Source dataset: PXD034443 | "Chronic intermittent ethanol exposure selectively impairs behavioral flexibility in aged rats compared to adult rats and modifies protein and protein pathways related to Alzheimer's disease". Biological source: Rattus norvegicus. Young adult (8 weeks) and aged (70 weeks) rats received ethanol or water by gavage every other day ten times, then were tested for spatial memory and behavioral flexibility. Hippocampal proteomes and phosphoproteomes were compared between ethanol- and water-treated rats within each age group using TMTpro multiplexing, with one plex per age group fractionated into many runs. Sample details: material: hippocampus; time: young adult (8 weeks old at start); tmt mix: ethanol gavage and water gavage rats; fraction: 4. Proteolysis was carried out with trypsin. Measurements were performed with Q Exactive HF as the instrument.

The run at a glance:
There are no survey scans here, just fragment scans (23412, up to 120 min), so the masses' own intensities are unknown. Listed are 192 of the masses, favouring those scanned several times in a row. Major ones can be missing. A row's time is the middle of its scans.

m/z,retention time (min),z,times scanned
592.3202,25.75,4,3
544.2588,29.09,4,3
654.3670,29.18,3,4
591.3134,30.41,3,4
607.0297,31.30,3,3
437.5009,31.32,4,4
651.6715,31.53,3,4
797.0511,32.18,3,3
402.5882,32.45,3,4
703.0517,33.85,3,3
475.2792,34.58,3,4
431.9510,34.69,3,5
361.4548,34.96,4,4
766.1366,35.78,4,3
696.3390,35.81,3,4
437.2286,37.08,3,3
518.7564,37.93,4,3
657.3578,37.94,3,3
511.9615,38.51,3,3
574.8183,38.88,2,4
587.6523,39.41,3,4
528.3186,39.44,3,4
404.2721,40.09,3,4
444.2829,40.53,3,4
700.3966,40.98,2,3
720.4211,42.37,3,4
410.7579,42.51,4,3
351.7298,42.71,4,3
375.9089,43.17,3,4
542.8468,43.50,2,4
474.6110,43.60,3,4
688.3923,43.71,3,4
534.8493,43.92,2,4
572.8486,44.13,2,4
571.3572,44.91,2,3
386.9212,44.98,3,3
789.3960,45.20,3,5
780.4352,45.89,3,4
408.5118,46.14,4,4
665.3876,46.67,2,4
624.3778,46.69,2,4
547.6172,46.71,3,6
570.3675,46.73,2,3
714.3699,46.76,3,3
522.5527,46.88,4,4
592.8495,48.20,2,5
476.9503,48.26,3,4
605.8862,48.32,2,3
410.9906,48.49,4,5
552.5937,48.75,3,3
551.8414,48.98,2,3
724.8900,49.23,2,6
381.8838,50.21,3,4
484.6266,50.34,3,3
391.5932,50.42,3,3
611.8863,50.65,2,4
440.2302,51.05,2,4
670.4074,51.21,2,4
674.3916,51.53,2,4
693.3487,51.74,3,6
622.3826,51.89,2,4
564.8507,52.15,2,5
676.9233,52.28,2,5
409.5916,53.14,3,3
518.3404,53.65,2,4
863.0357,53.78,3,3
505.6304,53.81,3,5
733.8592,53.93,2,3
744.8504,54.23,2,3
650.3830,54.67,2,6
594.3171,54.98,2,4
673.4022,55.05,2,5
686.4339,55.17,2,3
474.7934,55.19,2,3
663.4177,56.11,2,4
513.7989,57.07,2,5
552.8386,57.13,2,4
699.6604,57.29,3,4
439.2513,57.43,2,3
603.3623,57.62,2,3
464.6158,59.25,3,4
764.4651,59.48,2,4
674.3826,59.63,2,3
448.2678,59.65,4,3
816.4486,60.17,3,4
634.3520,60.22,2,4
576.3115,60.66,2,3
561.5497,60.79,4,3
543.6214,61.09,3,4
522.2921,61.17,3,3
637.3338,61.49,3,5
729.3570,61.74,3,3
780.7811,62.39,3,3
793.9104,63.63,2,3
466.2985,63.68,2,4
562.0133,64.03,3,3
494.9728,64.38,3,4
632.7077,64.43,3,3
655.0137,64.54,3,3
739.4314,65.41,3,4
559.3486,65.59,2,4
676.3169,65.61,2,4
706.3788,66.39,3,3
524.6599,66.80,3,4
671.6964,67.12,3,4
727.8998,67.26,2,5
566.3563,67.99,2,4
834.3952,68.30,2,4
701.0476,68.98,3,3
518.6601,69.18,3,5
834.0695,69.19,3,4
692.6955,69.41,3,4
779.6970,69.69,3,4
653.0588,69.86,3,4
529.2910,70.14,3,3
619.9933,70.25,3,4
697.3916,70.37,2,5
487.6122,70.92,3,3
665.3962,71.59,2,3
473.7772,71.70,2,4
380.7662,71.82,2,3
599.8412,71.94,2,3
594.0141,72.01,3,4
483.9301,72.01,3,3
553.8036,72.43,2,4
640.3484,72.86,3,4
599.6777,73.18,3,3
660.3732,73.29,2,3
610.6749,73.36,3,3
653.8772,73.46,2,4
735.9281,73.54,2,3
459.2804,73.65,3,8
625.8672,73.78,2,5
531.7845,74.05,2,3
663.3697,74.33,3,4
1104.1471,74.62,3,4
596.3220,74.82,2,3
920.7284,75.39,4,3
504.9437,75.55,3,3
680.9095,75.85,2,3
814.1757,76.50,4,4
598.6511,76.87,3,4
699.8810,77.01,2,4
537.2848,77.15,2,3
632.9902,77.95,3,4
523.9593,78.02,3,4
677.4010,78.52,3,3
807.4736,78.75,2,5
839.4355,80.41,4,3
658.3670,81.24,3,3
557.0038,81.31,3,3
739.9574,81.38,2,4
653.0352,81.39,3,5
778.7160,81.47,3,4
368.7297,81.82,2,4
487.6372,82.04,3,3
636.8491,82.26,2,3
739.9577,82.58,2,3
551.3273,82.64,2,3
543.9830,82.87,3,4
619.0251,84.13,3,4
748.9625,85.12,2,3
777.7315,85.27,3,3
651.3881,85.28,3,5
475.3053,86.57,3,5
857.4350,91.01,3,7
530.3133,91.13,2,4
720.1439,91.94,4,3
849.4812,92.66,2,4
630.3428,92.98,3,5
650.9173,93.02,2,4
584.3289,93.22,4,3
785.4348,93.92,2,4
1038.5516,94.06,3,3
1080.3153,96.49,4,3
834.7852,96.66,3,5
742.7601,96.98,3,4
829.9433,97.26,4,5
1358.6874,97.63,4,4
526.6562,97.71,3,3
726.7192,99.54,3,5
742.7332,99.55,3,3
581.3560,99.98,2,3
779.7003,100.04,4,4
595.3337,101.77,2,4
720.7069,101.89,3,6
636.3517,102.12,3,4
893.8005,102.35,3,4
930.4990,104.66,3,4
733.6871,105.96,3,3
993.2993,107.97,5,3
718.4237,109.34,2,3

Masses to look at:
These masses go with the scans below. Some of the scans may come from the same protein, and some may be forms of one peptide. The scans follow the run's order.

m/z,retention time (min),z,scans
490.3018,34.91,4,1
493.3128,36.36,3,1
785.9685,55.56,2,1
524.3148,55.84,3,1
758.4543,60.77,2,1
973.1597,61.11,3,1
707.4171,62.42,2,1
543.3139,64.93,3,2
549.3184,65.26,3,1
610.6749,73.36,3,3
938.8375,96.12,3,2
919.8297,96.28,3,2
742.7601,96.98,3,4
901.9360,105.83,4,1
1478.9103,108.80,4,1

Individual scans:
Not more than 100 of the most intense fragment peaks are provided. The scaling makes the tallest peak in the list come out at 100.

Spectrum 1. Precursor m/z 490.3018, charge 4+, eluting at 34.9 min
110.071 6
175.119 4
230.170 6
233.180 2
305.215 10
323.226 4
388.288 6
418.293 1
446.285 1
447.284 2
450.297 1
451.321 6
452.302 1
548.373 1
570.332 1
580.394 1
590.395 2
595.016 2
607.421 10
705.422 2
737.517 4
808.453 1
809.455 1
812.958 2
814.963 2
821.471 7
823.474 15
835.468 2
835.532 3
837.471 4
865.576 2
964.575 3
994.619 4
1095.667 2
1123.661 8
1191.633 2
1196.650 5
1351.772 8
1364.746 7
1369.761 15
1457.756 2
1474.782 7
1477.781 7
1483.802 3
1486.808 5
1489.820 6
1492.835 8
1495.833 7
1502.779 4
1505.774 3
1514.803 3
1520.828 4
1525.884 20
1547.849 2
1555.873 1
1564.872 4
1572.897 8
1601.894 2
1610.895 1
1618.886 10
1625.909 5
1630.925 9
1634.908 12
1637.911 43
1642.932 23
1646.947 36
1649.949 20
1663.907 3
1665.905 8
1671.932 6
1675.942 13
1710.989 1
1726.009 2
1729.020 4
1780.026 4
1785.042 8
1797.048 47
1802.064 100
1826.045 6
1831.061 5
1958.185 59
Rank 1: [+304.2071]-K[+304.2071]QEELN[+0.9840]RK[+304.2071] (confidence 0.90)
From: Secretory carrier-associated membrane protein (Scamp3, E9PTW1)
Peak assignments: [(451.321, "y1 +K[+304.2071]"), (607.421, "y2 +R"), (835.532, "y4 +LN[+0.9840]"), (964.575, "y5 +E"), (737.517, "b1 +[+304.2071]-K[+304.2071]"), (865.576, "b2 +Q"), (994.619, "b3 +E"), (1123.661, "b4 +E"), (1351.772, "b6 +LN[+0.9840]"), (590.395, "y2-NH3"), (705.422, "y3-NH3"), (1095.667, "a4"), (1958.185, "prec"), (305.215, "whole tag")]

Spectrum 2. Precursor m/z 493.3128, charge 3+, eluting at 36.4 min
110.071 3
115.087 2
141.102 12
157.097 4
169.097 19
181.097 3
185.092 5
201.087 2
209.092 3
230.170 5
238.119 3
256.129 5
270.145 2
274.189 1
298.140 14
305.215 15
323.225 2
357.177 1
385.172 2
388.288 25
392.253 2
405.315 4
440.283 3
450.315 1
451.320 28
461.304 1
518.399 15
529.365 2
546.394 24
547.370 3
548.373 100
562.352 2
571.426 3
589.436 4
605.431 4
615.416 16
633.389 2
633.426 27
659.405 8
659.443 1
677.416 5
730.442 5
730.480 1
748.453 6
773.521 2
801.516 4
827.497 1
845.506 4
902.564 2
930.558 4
Rank 1: K[+304.2071]LSPAEPK[+304.2071] (confidence 0.70); alternatively [+304.2071]-KLSPAEPK[+304.2071] (confidence 0.20)
The peaks do not settle the modification site.
From: Secretory carrier-associated membrane protein (Scamp3, E9PTW1)
Peak assignments, taking the likeliest candidate: [(451.320, "y1 +K[+304.2071]"), (548.373, "y2 +P"), (677.416, "y3 +E"), (748.453, "y4 +A"), (845.506, "y5 +P"), (546.394, "b2 +K[+304.2071]L"), (633.426, "b3 +S"), (730.480, "b4 +P"), (801.516, "b5 +A"), (930.558, "b6 +E"), (659.405, "y3-H2O"), (730.442, "y4-H2O"), (827.497, "y5-H2O"), (529.365, "b2-NH3"), (615.416, "b3-H2O"), (392.253, "b5-H2O²⁺"), (405.315, "a1"), (518.399, "a2"), (605.431, "a3"), (773.521, "a5"), (902.564, "a6"), (141.102, "int(PA-CO)"), (157.097, "int(SP-CO)"), (169.097, "int(PA)"), (185.092, "int(SP)"), (201.087, "int(AE)"), (238.119, "int(SPA-H2O)"), (256.129, "int(SPA)"), (298.140, "int(PAE)"), (385.172, "int(SPAE)"), (305.215, "whole tag")]

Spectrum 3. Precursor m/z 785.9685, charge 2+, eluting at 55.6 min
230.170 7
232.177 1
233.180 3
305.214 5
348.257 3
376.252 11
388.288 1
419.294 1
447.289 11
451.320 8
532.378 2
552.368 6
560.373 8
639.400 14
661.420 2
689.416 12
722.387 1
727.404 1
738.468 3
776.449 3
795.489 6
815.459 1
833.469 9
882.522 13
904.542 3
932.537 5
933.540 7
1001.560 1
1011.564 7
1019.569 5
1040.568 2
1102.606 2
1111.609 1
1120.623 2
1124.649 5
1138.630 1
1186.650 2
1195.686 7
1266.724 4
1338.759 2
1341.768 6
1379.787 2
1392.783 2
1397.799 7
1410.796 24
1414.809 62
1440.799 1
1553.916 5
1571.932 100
Rank 1: [+304.2071]-AALESGVSTK[+304.2071] (confidence 0.99)
From: MAGUK p55 subfamily member 2 (Mpp2, D3ZAA9)
Peak assignments: [(451.320, "y1 +K[+304.2071]"), (552.368, "y2 +T"), (639.400, "y3 +S"), (738.468, "y4 +V"), (795.489, "y5 +G"), (882.522, "y6 +S"), (1011.564, "y7 +E"), (1124.649, "y8 +L"), (1195.686, "y9 +A"), (376.252, "b1 +[+304.2071]-A"), (447.289, "b2 +A"), (560.373, "b3 +L"), (689.416, "b4 +E"), (776.449, "b5 +S"), (833.469, "b6 +G"), (932.537, "b7 +V"), (1019.569, "b8 +S"), (1120.623, "b9 +T"), (815.459, "b6-H2O"), (1001.560, "b8-H2O"), (1102.606, "b9-H2O"), (348.257, "a1"), (419.294, "a2"), (532.378, "a3"), (661.420, "a4"), (904.542, "a7"), (305.214, "whole tag")]

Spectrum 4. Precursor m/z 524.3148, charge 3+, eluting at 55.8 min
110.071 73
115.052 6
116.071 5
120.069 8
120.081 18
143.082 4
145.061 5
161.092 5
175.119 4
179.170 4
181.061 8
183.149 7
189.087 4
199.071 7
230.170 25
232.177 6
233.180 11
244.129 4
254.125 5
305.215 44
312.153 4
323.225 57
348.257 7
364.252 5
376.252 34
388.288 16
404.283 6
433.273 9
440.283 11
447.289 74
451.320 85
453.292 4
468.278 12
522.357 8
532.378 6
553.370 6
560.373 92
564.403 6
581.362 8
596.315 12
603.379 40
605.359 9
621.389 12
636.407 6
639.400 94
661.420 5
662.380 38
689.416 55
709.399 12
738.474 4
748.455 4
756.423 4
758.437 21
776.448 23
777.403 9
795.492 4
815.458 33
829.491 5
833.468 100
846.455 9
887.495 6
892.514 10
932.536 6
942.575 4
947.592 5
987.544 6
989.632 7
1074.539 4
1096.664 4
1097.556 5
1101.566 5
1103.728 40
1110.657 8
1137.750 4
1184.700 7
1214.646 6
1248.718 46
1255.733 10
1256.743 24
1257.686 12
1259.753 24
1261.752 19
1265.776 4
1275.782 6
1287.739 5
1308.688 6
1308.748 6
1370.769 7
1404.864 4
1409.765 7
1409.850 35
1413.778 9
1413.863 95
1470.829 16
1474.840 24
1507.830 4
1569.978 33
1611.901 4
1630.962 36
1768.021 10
The same neutral mass as scan 3, in a different charge state and at about the same time. Shared peaks include scan 3's b4, b5, b6, b7, y1, y3, y4 and y5.
Rank 1: [+304.2071]-AALESGVSTK[+304.2071] (confidence 0.99)
From: MAGUK p55 subfamily member 2 (Mpp2, D3ZAA9)
Peak assignments: [(451.320, "y1 +K[+304.2071]"), (639.400, "y3 +ST"), (738.474, "y4 +V"), (795.492, "y5 +G"), (376.252, "b1 +[+304.2071]-A"), (447.289, "b2 +A"), (560.373, "b3 +L"), (689.416, "b4 +E"), (776.448, "b5 +S"), (833.468, "b6 +G"), (932.536, "b7 +V"), (621.389, "y3-H2O"), (758.437, "b5-H2O"), (815.458, "b6-H2O"), (348.257, "a1"), (532.378, "a3"), (661.420, "a4"), (748.455, "a5"), (244.129, "int(SGV)"), (305.215, "whole tag")]

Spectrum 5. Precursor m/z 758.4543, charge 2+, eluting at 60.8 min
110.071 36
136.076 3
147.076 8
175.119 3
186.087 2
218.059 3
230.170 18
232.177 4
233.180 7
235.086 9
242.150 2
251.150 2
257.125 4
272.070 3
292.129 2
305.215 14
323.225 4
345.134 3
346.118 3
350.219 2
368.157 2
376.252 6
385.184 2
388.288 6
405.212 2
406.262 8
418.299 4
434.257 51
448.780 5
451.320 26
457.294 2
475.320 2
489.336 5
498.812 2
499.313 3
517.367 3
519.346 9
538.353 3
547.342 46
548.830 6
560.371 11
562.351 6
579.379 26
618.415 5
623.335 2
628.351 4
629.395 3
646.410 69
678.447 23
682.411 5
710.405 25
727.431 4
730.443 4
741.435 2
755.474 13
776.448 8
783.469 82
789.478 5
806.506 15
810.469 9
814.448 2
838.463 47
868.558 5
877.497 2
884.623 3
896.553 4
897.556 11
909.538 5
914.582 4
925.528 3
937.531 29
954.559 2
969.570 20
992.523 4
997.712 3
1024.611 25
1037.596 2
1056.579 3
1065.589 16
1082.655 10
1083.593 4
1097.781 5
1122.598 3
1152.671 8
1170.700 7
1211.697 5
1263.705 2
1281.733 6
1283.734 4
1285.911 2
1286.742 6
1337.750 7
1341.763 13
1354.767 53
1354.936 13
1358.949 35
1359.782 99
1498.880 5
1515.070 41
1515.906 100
Rank 1: [+304.2071]-EIYQVQK[+304.2071] (confidence 0.99)
From: LRR binding FLII interacting protein 1 (Lrrfip1, A0ABK0M8G1)
Peak assignments: [(451.320, "y1 +K[+304.2071]"), (579.379, "y2 +Q"), (678.447, "y3 +V"), (806.506, "y4 +Q"), (969.570, "y5 +Y"), (1082.655, "y6 +I"), (434.257, "b1 +[+304.2071]-E"), (547.342, "b2 +I"), (710.405, "b3 +Y"), (838.463, "b4 +Q"), (937.531, "b5 +V"), (1065.589, "b6 +Q"), (562.351, "y2-NH3"), (789.478, "y4-NH3"), (406.262, "a1"), (519.346, "a2"), (682.411, "a3"), (810.469, "a4"), (909.538, "a5"), (1037.596, "a6"), (1515.906, "prec"), (405.212, "int(IYQ)"), (136.076, "immonium Y"), (305.215, "whole tag")]

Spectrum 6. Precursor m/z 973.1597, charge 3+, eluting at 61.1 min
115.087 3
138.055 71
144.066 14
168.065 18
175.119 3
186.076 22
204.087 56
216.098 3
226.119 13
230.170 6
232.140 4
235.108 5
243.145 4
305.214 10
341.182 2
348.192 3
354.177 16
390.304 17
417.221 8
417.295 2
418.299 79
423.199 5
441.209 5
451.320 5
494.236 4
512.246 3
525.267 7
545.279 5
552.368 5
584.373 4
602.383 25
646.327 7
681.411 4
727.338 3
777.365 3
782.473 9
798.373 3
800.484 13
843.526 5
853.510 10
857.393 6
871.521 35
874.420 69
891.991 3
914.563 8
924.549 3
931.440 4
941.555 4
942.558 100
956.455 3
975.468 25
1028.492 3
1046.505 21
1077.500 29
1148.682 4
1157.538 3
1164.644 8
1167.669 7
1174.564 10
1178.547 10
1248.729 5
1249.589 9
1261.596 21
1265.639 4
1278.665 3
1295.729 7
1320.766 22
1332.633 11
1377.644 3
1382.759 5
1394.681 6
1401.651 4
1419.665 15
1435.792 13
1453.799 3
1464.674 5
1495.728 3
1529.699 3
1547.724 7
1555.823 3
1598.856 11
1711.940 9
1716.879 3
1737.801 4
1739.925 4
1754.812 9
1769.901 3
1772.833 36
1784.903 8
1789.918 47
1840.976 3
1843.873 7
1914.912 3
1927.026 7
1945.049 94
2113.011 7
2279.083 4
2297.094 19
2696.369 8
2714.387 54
Rank 1: [+304.2071]-LPSPTAAPQQSASQATPMTQGQGR and O-linked sugar of composition HexNAc1 (+203.079 Da), position not fixed by the fragments (confidence 0.90)
From: Synapsin-1 (Syn1, P09951)
Peak assignments: [(175.119, "y1 +R"), (232.140, "y2 +G"), (417.221, "y4 +GQ"), (545.279, "y5 +Q"), (646.327, "y6 +T"), (777.365, "y7 +M"), (874.420, "y8 +P"), (975.468, "y9 +T"), (1046.505, "y10 +A"), (1174.564, "y11 +Q"), (1261.596, "y12 +S"), (1332.633, "y13 +A"), (1419.665, "y14 +S"), (1547.724, "y15 +Q"), (1772.833, "y17 +PQ"), (1843.873, "y18 +A"), (1914.912, "y19 +A"), (2113.011, "y21 +PT"), (2297.094, "y23 +PS"), (418.299, "b1 +[+304.2071]-L"), (602.383, "b3 +PS"), (800.484, "b5 +PT"), (871.521, "b6 +A"), (942.558, "b7 +A"), (1167.669, "b9 +PQ"), (1295.729, "b10 +Q"), (1382.759, "b11 +S"), (1453.799, "b12 +A"), (1739.925, "b15 +SQA"), (1840.976, "b16 +T"), (857.393, "y8-NH3"), (1028.492, "y10-H2O"), (1157.538, "y11-NH3"), (1401.651, "y14-H2O"), (1754.812, "y17-H2O"), (2279.083, "y23-H2O"), (584.373, "b3-H2O"), (782.473, "b5-H2O"), (853.510, "b6-H2O"), (924.549, "b7-H2O"), (1435.792, "b12-H2O"), (390.304, "a1"), (843.526, "a6"), (914.563, "a7"), (1711.940, "a15"), (138.055, "HexNAc fragment"), (144.066, "HexNAc fragment"), (168.065, "HexNAc-2H2O"), (186.076, "HexNAc-H2O"), (204.087, "HexNAc"), (2714.387, "Y0"), (216.098, "int(QS)"), (226.119, "int(PQ)"), (341.182, "int(PTAA)"), (354.177, "int(PQQ)"), (441.209, "int(PQQS)"), (512.246, "int(PQQSA)"), (525.267, "int(PSPTAA)"), (305.214, "whole tag")]

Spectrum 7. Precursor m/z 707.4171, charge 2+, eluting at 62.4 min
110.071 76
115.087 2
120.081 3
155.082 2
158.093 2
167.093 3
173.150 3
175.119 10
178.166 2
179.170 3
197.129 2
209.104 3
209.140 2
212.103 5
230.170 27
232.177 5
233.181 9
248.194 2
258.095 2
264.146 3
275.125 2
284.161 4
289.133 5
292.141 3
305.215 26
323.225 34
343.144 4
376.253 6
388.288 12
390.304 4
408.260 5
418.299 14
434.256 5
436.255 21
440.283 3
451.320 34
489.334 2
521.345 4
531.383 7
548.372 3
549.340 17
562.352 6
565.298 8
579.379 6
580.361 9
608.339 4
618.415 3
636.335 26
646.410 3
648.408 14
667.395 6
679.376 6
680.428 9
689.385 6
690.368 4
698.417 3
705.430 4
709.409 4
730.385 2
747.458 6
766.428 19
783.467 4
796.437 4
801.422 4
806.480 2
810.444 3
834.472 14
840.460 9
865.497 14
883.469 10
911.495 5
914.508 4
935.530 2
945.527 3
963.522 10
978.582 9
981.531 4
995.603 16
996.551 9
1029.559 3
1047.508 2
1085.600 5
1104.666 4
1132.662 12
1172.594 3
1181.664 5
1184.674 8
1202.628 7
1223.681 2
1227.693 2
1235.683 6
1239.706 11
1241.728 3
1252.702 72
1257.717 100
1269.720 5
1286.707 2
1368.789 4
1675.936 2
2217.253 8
Rank 1: [+304.2071]-MIVGEEK[+304.2071] (confidence 0.99)
From: Metal transporter CNNM2 (Cnnm2, Q5U2P1)
Peak assignments: [(451.320, "y1 +K[+304.2071]"), (580.361, "y2 +E"), (709.409, "y3 +E"), (766.428, "y4 +G"), (865.497, "y5 +V"), (978.582, "y6 +I"), (436.255, "b1 +[+304.2071]-M"), (549.340, "b2 +I"), (648.408, "b3 +V"), (705.430, "b4 +G"), (834.472, "b5 +E"), (963.522, "b6 +E"), (562.352, "y2-H2O"), (408.260, "a1"), (521.345, "a2"), (806.480, "a5"), (698.417, "prec-H2O²⁺"), (305.215, "whole tag")]

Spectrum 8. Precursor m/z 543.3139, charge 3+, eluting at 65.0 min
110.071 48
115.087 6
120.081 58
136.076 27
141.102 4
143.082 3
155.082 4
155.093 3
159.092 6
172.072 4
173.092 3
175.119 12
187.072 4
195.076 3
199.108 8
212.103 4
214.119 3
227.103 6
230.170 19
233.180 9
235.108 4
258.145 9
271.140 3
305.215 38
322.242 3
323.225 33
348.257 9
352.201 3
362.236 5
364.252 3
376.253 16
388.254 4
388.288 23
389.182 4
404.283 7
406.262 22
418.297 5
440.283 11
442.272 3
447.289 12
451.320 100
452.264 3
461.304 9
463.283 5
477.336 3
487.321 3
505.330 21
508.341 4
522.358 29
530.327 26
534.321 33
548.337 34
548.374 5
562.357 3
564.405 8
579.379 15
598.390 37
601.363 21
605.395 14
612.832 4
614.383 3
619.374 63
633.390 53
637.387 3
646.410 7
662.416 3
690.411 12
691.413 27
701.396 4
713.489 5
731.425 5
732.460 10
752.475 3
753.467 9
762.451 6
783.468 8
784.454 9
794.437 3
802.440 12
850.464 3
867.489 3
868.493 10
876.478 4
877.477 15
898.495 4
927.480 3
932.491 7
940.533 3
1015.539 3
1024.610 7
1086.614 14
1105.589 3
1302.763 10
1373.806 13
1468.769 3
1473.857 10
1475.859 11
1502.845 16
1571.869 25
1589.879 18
Rank 1: [+304.2071]-AATAAADFT[-18.0106]AK[+304.2071] (confidence 0.90)
From: Serine-threonine kinase receptor-associated protein (Strap, Q5XIG8)
Peak assignments: [(451.320, "y1 +K[+304.2071]"), (522.358, "y2 +A"), (605.395, "y3 +T[-18.0106]"), (867.489, "y5 +DF"), (376.253, "b1 +[+304.2071]-A"), (447.289, "b2 +A"), (548.337, "b3 +T"), (619.374, "b4 +A"), (690.411, "b5 +A"), (876.478, "b7 +AD"), (505.330, "y2-NH3"), (850.464, "y5-NH3"), (530.327, "b3-H2O"), (601.363, "b4-H2O"), (348.257, "a1"), (662.416, "a5"), (214.119, "int(AAA)"), (120.081, "immonium F"), (305.215, "whole tag")]

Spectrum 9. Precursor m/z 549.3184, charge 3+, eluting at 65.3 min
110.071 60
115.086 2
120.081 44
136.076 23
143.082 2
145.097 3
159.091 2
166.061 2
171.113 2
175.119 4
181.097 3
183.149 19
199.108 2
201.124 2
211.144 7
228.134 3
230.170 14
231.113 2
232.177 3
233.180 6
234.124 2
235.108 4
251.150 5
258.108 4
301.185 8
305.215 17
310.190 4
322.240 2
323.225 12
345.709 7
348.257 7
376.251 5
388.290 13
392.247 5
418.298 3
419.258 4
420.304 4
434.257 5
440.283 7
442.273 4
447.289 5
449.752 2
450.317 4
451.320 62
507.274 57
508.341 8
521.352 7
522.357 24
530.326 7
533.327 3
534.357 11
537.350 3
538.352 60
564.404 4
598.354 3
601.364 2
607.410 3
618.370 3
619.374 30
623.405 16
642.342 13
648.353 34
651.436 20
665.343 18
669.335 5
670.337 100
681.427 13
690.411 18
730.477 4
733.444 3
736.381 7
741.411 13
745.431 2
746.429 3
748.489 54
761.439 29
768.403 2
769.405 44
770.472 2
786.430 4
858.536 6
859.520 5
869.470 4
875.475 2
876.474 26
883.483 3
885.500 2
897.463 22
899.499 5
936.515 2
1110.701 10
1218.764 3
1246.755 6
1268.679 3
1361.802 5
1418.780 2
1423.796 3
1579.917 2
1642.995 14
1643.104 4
Compared with scan 8, this peptide measures about 18.01 Da heavier. Recurring here: that scan's b1, b2, b4, b5, b7, y1 and y2. Moved by the same mass: scan 8's y3 to 623.405, y5 to 885.500.
Rank 1: [+304.2071]-AATAAADFTAK[+304.2071] (confidence 0.99)
From: Serine-threonine kinase receptor-associated protein (Strap, Q5XIG8)
Peak assignments: [(451.320, "y1 +K[+304.2071]"), (522.357, "y2 +A"), (623.405, "y3 +T"), (770.472, "y4 +F"), (885.500, "y5 +D"), (376.251, "b1 +[+304.2071]-A"), (447.289, "b2 +A"), (619.374, "b4 +TA"), (690.411, "b5 +A"), (876.474, "b7 +AD"), (530.326, "b3-H2O"), (601.364, "b4-H2O"), (348.257, "a1"), (258.108, "int(AAD)"), (120.081, "immonium F"), (305.215, "whole tag")]

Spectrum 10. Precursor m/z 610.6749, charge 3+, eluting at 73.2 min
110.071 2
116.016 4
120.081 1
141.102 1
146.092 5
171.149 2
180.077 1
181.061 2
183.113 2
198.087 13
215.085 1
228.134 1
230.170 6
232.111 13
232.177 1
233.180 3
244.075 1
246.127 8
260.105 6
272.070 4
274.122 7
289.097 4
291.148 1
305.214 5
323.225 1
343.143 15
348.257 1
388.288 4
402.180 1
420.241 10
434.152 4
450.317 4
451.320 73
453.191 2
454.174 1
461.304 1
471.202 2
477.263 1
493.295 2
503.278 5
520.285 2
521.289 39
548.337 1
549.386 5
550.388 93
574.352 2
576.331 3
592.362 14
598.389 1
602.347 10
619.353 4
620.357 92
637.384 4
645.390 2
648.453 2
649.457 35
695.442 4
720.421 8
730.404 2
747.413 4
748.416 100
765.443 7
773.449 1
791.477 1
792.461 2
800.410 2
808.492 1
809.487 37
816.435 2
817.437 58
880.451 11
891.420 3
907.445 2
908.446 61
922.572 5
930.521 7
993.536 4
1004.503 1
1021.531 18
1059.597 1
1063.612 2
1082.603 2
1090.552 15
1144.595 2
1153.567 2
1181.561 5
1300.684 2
Rank 1: [+304.2071]-DTVQC[+57.0215]LC[+57.0215]VVK[+304.2071] (confidence 0.99)
From: Myelin-associated glycoprotein (Mag, P07722)
Peak assignments: [(451.320, "y1 +K[+304.2071]"), (550.388, "y2 +V"), (649.457, "y3 +V"), (809.487, "y4 +C[+57.0215]"), (922.572, "y5 +L"), (1082.603, "y6 +C[+57.0215]"), (420.241, "b1 +[+304.2071]-D"), (521.289, "b2 +T"), (620.357, "b3 +V"), (748.416, "b4 +Q"), (908.446, "b5 +C[+57.0215]"), (1021.531, "b6 +L"), (1181.561, "b7 +C[+57.0215]"), (791.477, "y4-H2O"), (792.461, "y4-NH3"), (503.278, "b2-H2O"), (602.347, "b3-H2O"), (730.404, "b4-H2O"), (891.420, "b5-NH3"), (1004.503, "b6-NH3"), (493.295, "a2"), (592.362, "a3"), (720.421, "a4"), (880.451, "a5"), (993.536, "a6"), (1153.567, "a7"), (228.134, "int(VQ)"), (232.111, "int(C[+57.0215]V-CO)"), (246.127, "int(C[+57.0215]L-CO)"), (260.105, "int(C[+57.0215]V)"), (274.122, "int(C[+57.0215]L)"), (289.097, "int(QC[+57.0215])"), (402.180, "int(QC[+57.0215]L)"), (434.152, "int(C[+57.0215]LC[+57.0215])"), (305.214, "whole tag")]

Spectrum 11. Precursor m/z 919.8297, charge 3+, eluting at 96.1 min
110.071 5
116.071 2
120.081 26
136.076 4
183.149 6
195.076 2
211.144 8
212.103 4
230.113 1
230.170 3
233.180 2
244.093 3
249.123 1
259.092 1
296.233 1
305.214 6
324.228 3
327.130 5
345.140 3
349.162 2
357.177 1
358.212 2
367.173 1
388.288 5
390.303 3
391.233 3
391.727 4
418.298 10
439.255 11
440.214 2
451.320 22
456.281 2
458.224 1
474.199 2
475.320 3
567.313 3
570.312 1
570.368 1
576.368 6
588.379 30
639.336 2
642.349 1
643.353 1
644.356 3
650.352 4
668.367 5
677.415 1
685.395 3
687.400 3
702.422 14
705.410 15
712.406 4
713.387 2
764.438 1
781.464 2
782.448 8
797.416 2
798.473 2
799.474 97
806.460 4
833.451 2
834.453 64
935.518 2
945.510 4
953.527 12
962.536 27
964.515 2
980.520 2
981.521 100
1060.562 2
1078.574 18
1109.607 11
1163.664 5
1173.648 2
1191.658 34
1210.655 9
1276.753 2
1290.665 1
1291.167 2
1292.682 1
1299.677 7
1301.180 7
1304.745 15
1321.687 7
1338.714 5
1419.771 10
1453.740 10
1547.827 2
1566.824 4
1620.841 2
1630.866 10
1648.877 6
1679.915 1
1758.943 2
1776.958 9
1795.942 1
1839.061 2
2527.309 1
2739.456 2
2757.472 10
Rank 1: [+304.2071]-LGTEEFPLIDQTFYPNHK[+304.2071] (confidence 0.99)
From: Synapsin-1 (Syn1, P09951)
Peak assignments: [(451.320, "y1 +K[+304.2071]"), (588.379, "y2 +H"), (702.422, "y3 +N"), (799.474, "y4 +P"), (962.536, "y5 +Y"), (1109.607, "y6 +F"), (1210.655, "y7 +T"), (1338.714, "y8 +Q"), (1453.740, "y9 +D"), (1566.824, "y10 +I"), (1679.915, "y11 +L"), (1776.958, "y12 +P"), (418.298, "b1 +[+304.2071]-L"), (475.320, "b2 +G"), (576.368, "b3 +T"), (705.410, "b4 +E"), (834.453, "b5 +E"), (981.521, "b6 +F"), (1078.574, "b7 +P"), (1191.658, "b8 +L"), (1304.745, "b9 +I"), (1419.771, "b10 +D"), (1547.827, "b11 +Q"), (1648.877, "b12 +T"), (1795.942, "b13 +F"), (570.368, "y2-H2O"), (685.395, "y3-NH3"), (781.464, "y4-H2O"), (782.448, "y4-NH3"), (391.727, "y4-NH3²⁺"), (945.510, "y5-NH3"), (1321.687, "y8-NH3"), (1758.943, "y12-H2O"), (687.400, "b4-H2O"), (1060.562, "b7-H2O"), (1173.648, "b8-H2O"), (1630.866, "b12-H2O"), (390.303, "a1"), (677.415, "a4"), (806.460, "a5"), (953.527, "a6"), (1163.664, "a8"), (1276.753, "a9"), (2757.472, "prec"), (183.149, "int(PL-CO)"), (211.144, "int(PL)"), (212.103, "int(PN)"), (230.113, "int(QT)"), (244.093, "int(DQ)"), (249.123, "int(TF)"), (259.092, "int(EE)"), (324.228, "int(PLI)"), (327.130, "int(DQT-H2O)"), (345.140, "int(DQT)"), (349.162, "int(PNH)"), (357.177, "int(IDQ)"), (358.212, "int(FPL)"), (439.255, "int(PLID)"), (458.224, "int(IDQT)"), (567.313, "int(PLIDQ)"), (110.071, "immonium H"), (120.081, "immonium F"), (136.076, "immonium Y"), (305.214, "whole tag")]

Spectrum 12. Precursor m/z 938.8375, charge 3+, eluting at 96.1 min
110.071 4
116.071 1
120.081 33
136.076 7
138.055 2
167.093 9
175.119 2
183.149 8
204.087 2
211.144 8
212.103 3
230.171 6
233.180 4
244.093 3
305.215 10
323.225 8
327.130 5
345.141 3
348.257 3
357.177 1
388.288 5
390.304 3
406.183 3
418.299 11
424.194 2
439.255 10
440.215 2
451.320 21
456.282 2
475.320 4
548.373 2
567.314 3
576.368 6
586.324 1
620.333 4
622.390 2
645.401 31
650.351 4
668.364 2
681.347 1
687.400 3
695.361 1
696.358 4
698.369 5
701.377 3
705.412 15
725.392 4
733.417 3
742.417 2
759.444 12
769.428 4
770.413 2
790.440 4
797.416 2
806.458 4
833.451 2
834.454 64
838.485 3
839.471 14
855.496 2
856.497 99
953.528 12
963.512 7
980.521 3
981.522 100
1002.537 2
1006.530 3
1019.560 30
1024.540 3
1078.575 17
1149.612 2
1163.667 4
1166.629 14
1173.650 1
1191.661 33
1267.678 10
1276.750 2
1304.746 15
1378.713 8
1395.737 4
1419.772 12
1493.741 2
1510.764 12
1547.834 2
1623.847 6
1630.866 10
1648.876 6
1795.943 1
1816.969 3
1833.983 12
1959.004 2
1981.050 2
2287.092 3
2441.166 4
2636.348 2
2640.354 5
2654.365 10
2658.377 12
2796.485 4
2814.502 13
Against scan 11, this peptide measures about 57.02 Da heavier. Shared peaks include scan 11's b7, b8, b9, b10, b11, b12, b13 and y1. Moved by the same mass: scan 11's y2 to 645.401, y3 to 759.444, y4 to 856.497, y5 to 1019.560, y6 to 1166.629.
Rank 1: [+304.2071]-LGTEEFPLIDQTFYPNH[+57.0215]K[+304.2071] (confidence 0.90)
From: Synapsin-1 (Syn1, P09951)
Peak assignments: [(451.320, "y1 +K[+304.2071]"), (645.401, "y2 +H[+57.0215]"), (759.444, "y3 +N"), (856.497, "y4 +P"), (1019.560, "y5 +Y"), (1166.629, "y6 +F"), (1267.678, "y7 +T"), (1395.737, "y8 +Q"), (698.369, "y8²⁺"), (1510.764, "y9 +D"), (1623.847, "y10 +I"), (1833.983, "y12 +PL"), (1981.050, "y13 +F"), (418.299, "b1 +[+304.2071]-L"), (475.320, "b2 +G"), (576.368, "b3 +T"), (705.412, "b4 +E"), (834.454, "b5 +E"), (981.522, "b6 +F"), (1078.575, "b7 +P"), (1191.661, "b8 +L"), (1304.746, "b9 +I"), (1419.772, "b10 +D"), (1547.834, "b11 +Q"), (1648.876, "b12 +T"), (1795.943, "b13 +F"), (1959.004, "b14 +Y"), (742.417, "y3-NH3"), (838.485, "y4-H2O"), (839.471, "y4-NH3"), (1002.537, "y5-NH3"), (1149.612, "y6-NH3"), (1378.713, "y8-NH3"), (1493.741, "y9-NH3"), (1816.969, "y12-NH3"), (687.400, "b4-H2O"), (963.512, "b6-H2O"), (1173.650, "b8-H2O"), (1630.866, "b12-H2O"), (390.304, "a1"), (548.373, "a3"), (806.458, "a5"), (953.528, "a6"), (1163.667, "a8"), (1276.750, "a9"), (2814.502, "prec"), (183.149, "int(PL-CO)"), (211.144, "int(PL)"), (212.103, "int(PN)"), (244.093, "int(DQ)"), (327.130, "int(DQT-H2O)"), (345.141, "int(DQT)"), (357.177, "int(IDQ)"), (406.183, "int(PNH[+57.0215])"), (439.255, "int(PLID)"), (567.314, "int(PLIDQ)"), (668.364, "int(PLIDQT)"), (110.071, "immonium H"), (120.081, "immonium F"), (136.076, "immonium Y"), (305.215, "whole tag")]

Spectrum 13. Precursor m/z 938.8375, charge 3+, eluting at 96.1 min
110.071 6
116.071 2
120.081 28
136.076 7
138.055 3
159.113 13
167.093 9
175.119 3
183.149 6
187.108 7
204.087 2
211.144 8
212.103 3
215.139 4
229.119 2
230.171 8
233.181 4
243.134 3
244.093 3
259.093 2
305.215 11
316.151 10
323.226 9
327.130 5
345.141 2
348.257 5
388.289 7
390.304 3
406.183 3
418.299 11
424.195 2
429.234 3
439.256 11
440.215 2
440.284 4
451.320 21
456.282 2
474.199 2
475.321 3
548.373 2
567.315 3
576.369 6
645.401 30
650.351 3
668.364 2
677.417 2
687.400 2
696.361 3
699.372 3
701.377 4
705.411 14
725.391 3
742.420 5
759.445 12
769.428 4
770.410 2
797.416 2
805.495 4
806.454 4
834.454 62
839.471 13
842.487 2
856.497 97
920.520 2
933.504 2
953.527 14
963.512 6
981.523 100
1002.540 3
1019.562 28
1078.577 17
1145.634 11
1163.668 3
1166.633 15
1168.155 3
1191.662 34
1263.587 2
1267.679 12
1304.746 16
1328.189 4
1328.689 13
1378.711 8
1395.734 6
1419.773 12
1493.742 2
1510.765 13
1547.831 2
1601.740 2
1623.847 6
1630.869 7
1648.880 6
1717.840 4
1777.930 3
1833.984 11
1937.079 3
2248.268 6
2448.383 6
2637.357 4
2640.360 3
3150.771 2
The same precursor as scan 12 and at about the same time. Recurring here: scan 12's y4, y5, y6, y7, y8, y9, y10 and y12.
Rank 1: [+304.2071]-LGTEEFPLIDQTFYPNH[+57.0215]K[+304.2071] (confidence 0.90)
From: Synapsin-1 (Syn1, P09951)
Peak assignments: [(451.320, "y1 +K[+304.2071]"), (645.401, "y2 +H[+57.0215]"), (759.445, "y3 +N"), (856.497, "y4 +P"), (1019.562, "y5 +Y"), (1166.633, "y6 +F"), (1267.679, "y7 +T"), (1395.734, "y8 +Q"), (1510.765, "y9 +D"), (1623.847, "y10 +I"), (1833.984, "y12 +PL"), (418.299, "b1 +[+304.2071]-L"), (475.321, "b2 +G"), (576.369, "b3 +T"), (705.411, "b4 +E"), (834.454, "b5 +E"), (981.523, "b6 +F"), (1078.577, "b7 +P"), (1191.662, "b8 +L"), (1304.746, "b9 +I"), (1419.773, "b10 +D"), (1547.831, "b11 +Q"), (1648.880, "b12 +T"), (742.420, "y3-NH3"), (839.471, "y4-NH3"), (1002.540, "y5-NH3"), (1378.711, "y8-NH3"), (1493.742, "y9-NH3"), (687.400, "b4-H2O"), (963.512, "b6-H2O"), (1630.869, "b12-H2O"), (1777.930, "b13-H2O"), (390.304, "a1"), (548.373, "a3"), (677.417, "a4"), (806.454, "a5"), (953.527, "a6"), (1163.668, "a8"), (183.149, "int(PL-CO)"), (211.144, "int(PL)"), (212.103, "int(PN)"), (229.119, "int(ID)"), (244.093, "int(DQ)"), (259.093, "int(EE)"), (327.130, "int(DQT-H2O)"), (345.141, "int(DQT)"), (406.183, "int(PNH[+57.0215])"), (439.256, "int(PLID)"), (567.315, "int(PLIDQ)"), (668.364, "int(PLIDQT)"), (110.071, "immonium H"), (120.081, "immonium F"), (136.076, "immonium Y"), (305.215, "whole tag")]

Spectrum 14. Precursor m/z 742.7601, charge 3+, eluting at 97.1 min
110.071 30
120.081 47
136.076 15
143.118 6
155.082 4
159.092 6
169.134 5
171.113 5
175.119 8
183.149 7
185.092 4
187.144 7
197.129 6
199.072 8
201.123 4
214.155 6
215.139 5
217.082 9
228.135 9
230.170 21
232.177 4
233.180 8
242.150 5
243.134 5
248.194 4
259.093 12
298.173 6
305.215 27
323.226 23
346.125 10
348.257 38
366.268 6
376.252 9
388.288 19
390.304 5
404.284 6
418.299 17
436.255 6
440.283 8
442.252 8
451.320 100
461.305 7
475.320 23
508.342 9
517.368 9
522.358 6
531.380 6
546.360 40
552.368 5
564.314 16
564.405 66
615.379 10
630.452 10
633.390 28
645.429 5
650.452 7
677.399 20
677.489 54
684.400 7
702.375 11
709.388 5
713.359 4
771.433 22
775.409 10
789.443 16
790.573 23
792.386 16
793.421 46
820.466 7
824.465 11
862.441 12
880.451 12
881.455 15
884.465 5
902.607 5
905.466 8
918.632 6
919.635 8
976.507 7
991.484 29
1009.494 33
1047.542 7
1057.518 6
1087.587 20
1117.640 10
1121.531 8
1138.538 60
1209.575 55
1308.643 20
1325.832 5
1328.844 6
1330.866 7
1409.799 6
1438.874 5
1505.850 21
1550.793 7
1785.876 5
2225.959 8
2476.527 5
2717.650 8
Rank 1: [+304.2071]-AVASC[+57.0215]SEEAVQILLK[+304.2071] (confidence 0.99)
From: Ankyrin repeat domain 28 (Ankrd28, A0A8I6APS9)
Peak assignments: [(451.320, "y1 +K[+304.2071]"), (564.405, "y2 +L"), (677.489, "y3 +L"), (790.573, "y4 +I"), (918.632, "y5 +Q"), (376.252, "b1 +[+304.2071]-A"), (475.320, "b2 +V"), (546.360, "b3 +A"), (633.390, "b4 +S"), (793.421, "b5 +C[+57.0215]"), (880.451, "b6 +S"), (1009.494, "b7 +E"), (1138.538, "b8 +E"), (1209.575, "b9 +A"), (1308.643, "b10 +V"), (615.379, "b4-H2O"), (775.409, "b5-H2O"), (862.441, "b6-H2O"), (991.484, "b7-H2O"), (348.257, "a1"), (143.118, "int(VA-CO)"), (171.113, "int(VA)"), (199.072, "int(SE-H2O)"), (214.155, "int(QI-CO)"), (217.082, "int(SE)"), (228.135, "int(VQ)"), (242.150, "int(QI)"), (259.093, "int(EE)"), (346.125, "int(SEE)"), (305.215, "whole tag")]

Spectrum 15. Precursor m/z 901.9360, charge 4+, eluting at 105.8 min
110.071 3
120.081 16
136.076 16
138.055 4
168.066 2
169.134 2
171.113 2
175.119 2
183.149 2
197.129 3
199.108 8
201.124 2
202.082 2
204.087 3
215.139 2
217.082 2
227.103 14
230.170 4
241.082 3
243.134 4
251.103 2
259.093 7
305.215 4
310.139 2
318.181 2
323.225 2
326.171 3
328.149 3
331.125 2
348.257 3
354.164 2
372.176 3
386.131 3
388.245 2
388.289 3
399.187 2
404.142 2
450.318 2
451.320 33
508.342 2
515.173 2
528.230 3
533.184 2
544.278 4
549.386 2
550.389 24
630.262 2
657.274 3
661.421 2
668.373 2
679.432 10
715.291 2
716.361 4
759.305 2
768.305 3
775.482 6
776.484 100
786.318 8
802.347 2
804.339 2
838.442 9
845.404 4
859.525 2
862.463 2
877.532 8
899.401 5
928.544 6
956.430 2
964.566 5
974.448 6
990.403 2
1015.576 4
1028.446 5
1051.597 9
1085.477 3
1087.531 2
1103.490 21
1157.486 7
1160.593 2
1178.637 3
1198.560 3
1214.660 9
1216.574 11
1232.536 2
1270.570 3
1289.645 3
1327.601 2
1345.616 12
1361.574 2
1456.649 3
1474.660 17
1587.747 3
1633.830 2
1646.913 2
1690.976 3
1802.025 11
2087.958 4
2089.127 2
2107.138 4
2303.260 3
Rank 1: IGFPETAEEELEEIASENSDSIYSSTPEVK[+304.2071] (confidence 0.99)
From: Serine-threonine kinase receptor-associated protein (Strap, Q5XIG8)
Peak assignments: [(451.320, "y1 +K[+304.2071]"), (550.389, "y2 +V"), (679.432, "y3 +E"), (776.484, "y4 +P"), (877.532, "y5 +T"), (964.566, "y6 +S"), (1051.597, "y7 +S"), (1214.660, "y8 +Y"), (171.113, "b2 +IG"), (318.181, "b3 +F"), (544.278, "b5 +PE"), (716.361, "b7 +TA"), (845.404, "b8 +E"), (974.448, "b9 +E"), (1103.490, "b10 +E"), (1216.574, "b11 +L"), (1345.616, "b12 +E"), (1474.660, "b13 +E"), (1587.747, "b14 +I"), (661.421, "y3-H2O"), (859.525, "y5-H2O"), (956.430, "b9-H2O"), (1085.477, "b10-H2O"), (1198.560, "b11-H2O"), (1327.601, "b12-H2O"), (1456.649, "b13-H2O"), (199.108, "int(TP)"), (201.124, "int(SI)"), (202.082, "int(NS)"), (215.139, "int(EL-CO)"), (217.082, "int(SE)"), (227.103, "int(PE)"), (241.082, "int(EE-H2O)"), (243.134, "int(EL)"), (251.103, "int(YS)"), (259.093, "int(EE)"), (310.139, "int(PET-H2O)"), (326.171, "int(PEV)"), (328.149, "int(PET)"), (331.125, "int(SEN)"), (354.164, "int(EEL-H2O)"), (372.176, "int(EEL)"), (399.187, "int(PETA)"), (404.142, "int(NSDS)"), (528.230, "int(PETAE)"), (657.274, "int(PETAEE)"), (120.081, "immonium F"), (136.076, "immonium Y"), (305.215, "whole tag")]

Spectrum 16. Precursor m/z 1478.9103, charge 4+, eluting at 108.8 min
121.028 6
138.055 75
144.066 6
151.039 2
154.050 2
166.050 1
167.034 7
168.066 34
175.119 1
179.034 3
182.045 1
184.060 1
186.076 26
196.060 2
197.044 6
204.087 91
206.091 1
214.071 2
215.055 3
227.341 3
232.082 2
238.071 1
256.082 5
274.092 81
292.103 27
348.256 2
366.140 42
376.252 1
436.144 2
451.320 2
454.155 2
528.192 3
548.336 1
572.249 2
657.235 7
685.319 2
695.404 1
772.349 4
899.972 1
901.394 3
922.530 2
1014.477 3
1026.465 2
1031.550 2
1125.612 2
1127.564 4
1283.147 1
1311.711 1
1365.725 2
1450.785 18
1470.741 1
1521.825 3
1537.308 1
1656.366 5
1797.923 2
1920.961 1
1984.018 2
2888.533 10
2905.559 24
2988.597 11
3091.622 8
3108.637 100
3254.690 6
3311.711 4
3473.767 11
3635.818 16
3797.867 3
Rank 1: [+304.2071]-ATAFN[+3007.0580]LSVEFAPIILLESHC[+57.0215]AAAR (confidence 0.90)
From: Myelin-associated glycoprotein (Mag, P07722)
Peak assignments: [(175.119, "y1 +R"), (685.319, "y6"), (772.349, "y7 +S"), (901.394, "y8 +E"), (1014.477, "y9 +L"), (1127.564, "y10 +L"), (1450.785, "y13 +PII"), (1521.825, "y14 +A"), (1797.923, "y16 +EF"), (1984.018, "y18 +SV"), (376.252, "b1 +[+304.2071]-A"), (548.336, "b3 +TA"), (695.404, "b4 +F"), (922.530, "b6 +NL"), (348.256, "a1"), (138.055, "HexNAc fragment"), (144.066, "HexNAc fragment"), (168.066, "HexNAc-2H2O"), (186.076, "HexNAc-H2O"), (204.087, "HexNAc"), (274.092, "NeuAc-H2O"), (292.103, "NeuAc"), (366.140, "HexHexNAc"), (528.192, "Hex2HexNAc"), (657.235, "HexHexNAcNeuAc"), (1656.366, "Y2²⁺"), (2905.559, "Y0"), (3108.637, "Y1"), (3254.690, "Y1+Fuc"), (3311.711, "Y2"), (3473.767, "Y3"), (3635.818, "Y4"), (3797.867, "Y5")]

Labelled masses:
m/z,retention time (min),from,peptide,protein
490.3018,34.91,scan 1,[+304.2071]-K[+304.2071]QEELN[+0.9840]RK[+304.2071],Scamp3
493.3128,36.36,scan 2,K[+304.2071]LSPAEPK[+304.2071] (site uncertain),Scamp3
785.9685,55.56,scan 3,[+304.2071]-AALESGVSTK[+304.2071],Mpp2
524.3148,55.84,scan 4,[+304.2071]-AALESGVSTK[+304.2071],Mpp2
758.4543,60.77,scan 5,[+304.2071]-EIYQVQK[+304.2071],Lrrfip1
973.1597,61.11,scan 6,[+304.2071]-LPSPTAAPQQSASQATPMTQGQGR + O-linked sugar of composition HexNAc1 (+203.079 Da) (site open),Syn1
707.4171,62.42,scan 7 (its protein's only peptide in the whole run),[+304.2071]-MIVGEEK[+304.2071],Cnnm2 (rests on one peptide)
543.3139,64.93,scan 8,[+304.2071]-AATAAADFT[-18.0106]AK[+304.2071],Strap
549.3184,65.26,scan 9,[+304.2071]-AATAAADFTAK[+304.2071],Strap
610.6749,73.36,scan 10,[+304.2071]-DTVQC[+57.0215]LC[+57.0215]VVK[+304.2071],Mag
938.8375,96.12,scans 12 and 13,[+304.2071]-LGTEEFPLIDQTFYPNH[+57.0215]K[+304.2071],Syn1
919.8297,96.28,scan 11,[+304.2071]-LGTEEFPLIDQTFYPNHK[+304.2071],Syn1
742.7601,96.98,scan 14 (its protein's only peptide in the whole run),[+304.2071]-AVASC[+57.0215]SEEAVQILLK[+304.2071],Ankrd28 (rests on one peptide)
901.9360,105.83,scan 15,IGFPETAEEELEEIASENSDSIYSSTPEVK[+304.2071],Strap
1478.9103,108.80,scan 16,[+304.2071]-ATAFN[+3007.0580]LSVEFAPIILLESHC[+57.0215]AAAR,Mag

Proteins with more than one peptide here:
- Scans 1 and 2: 2 peptides of Secretory carrier-associated membrane protein (Scamp3, E9PTW1). These scans cover residues 77-84 and 105-112 of its 350 residues.
- Scans 6, 11, 12 and 13: 2 peptides of Synapsin-1 (Syn1, P09951). These scans cover residues 239-256 and 506-529 of its 704 residues.
- Scans 8, 9 and 15: 2 peptides of Serine-threonine kinase receptor-associated protein (Strap, Q5XIG8). These scans cover residues 74-84 and 320-349 of its 350 residues.
- Scans 10 and 16: 2 peptides of Myelin-associated glycoprotein (Mag, P07722). These scans cover residues 402-435 of its 626 residues.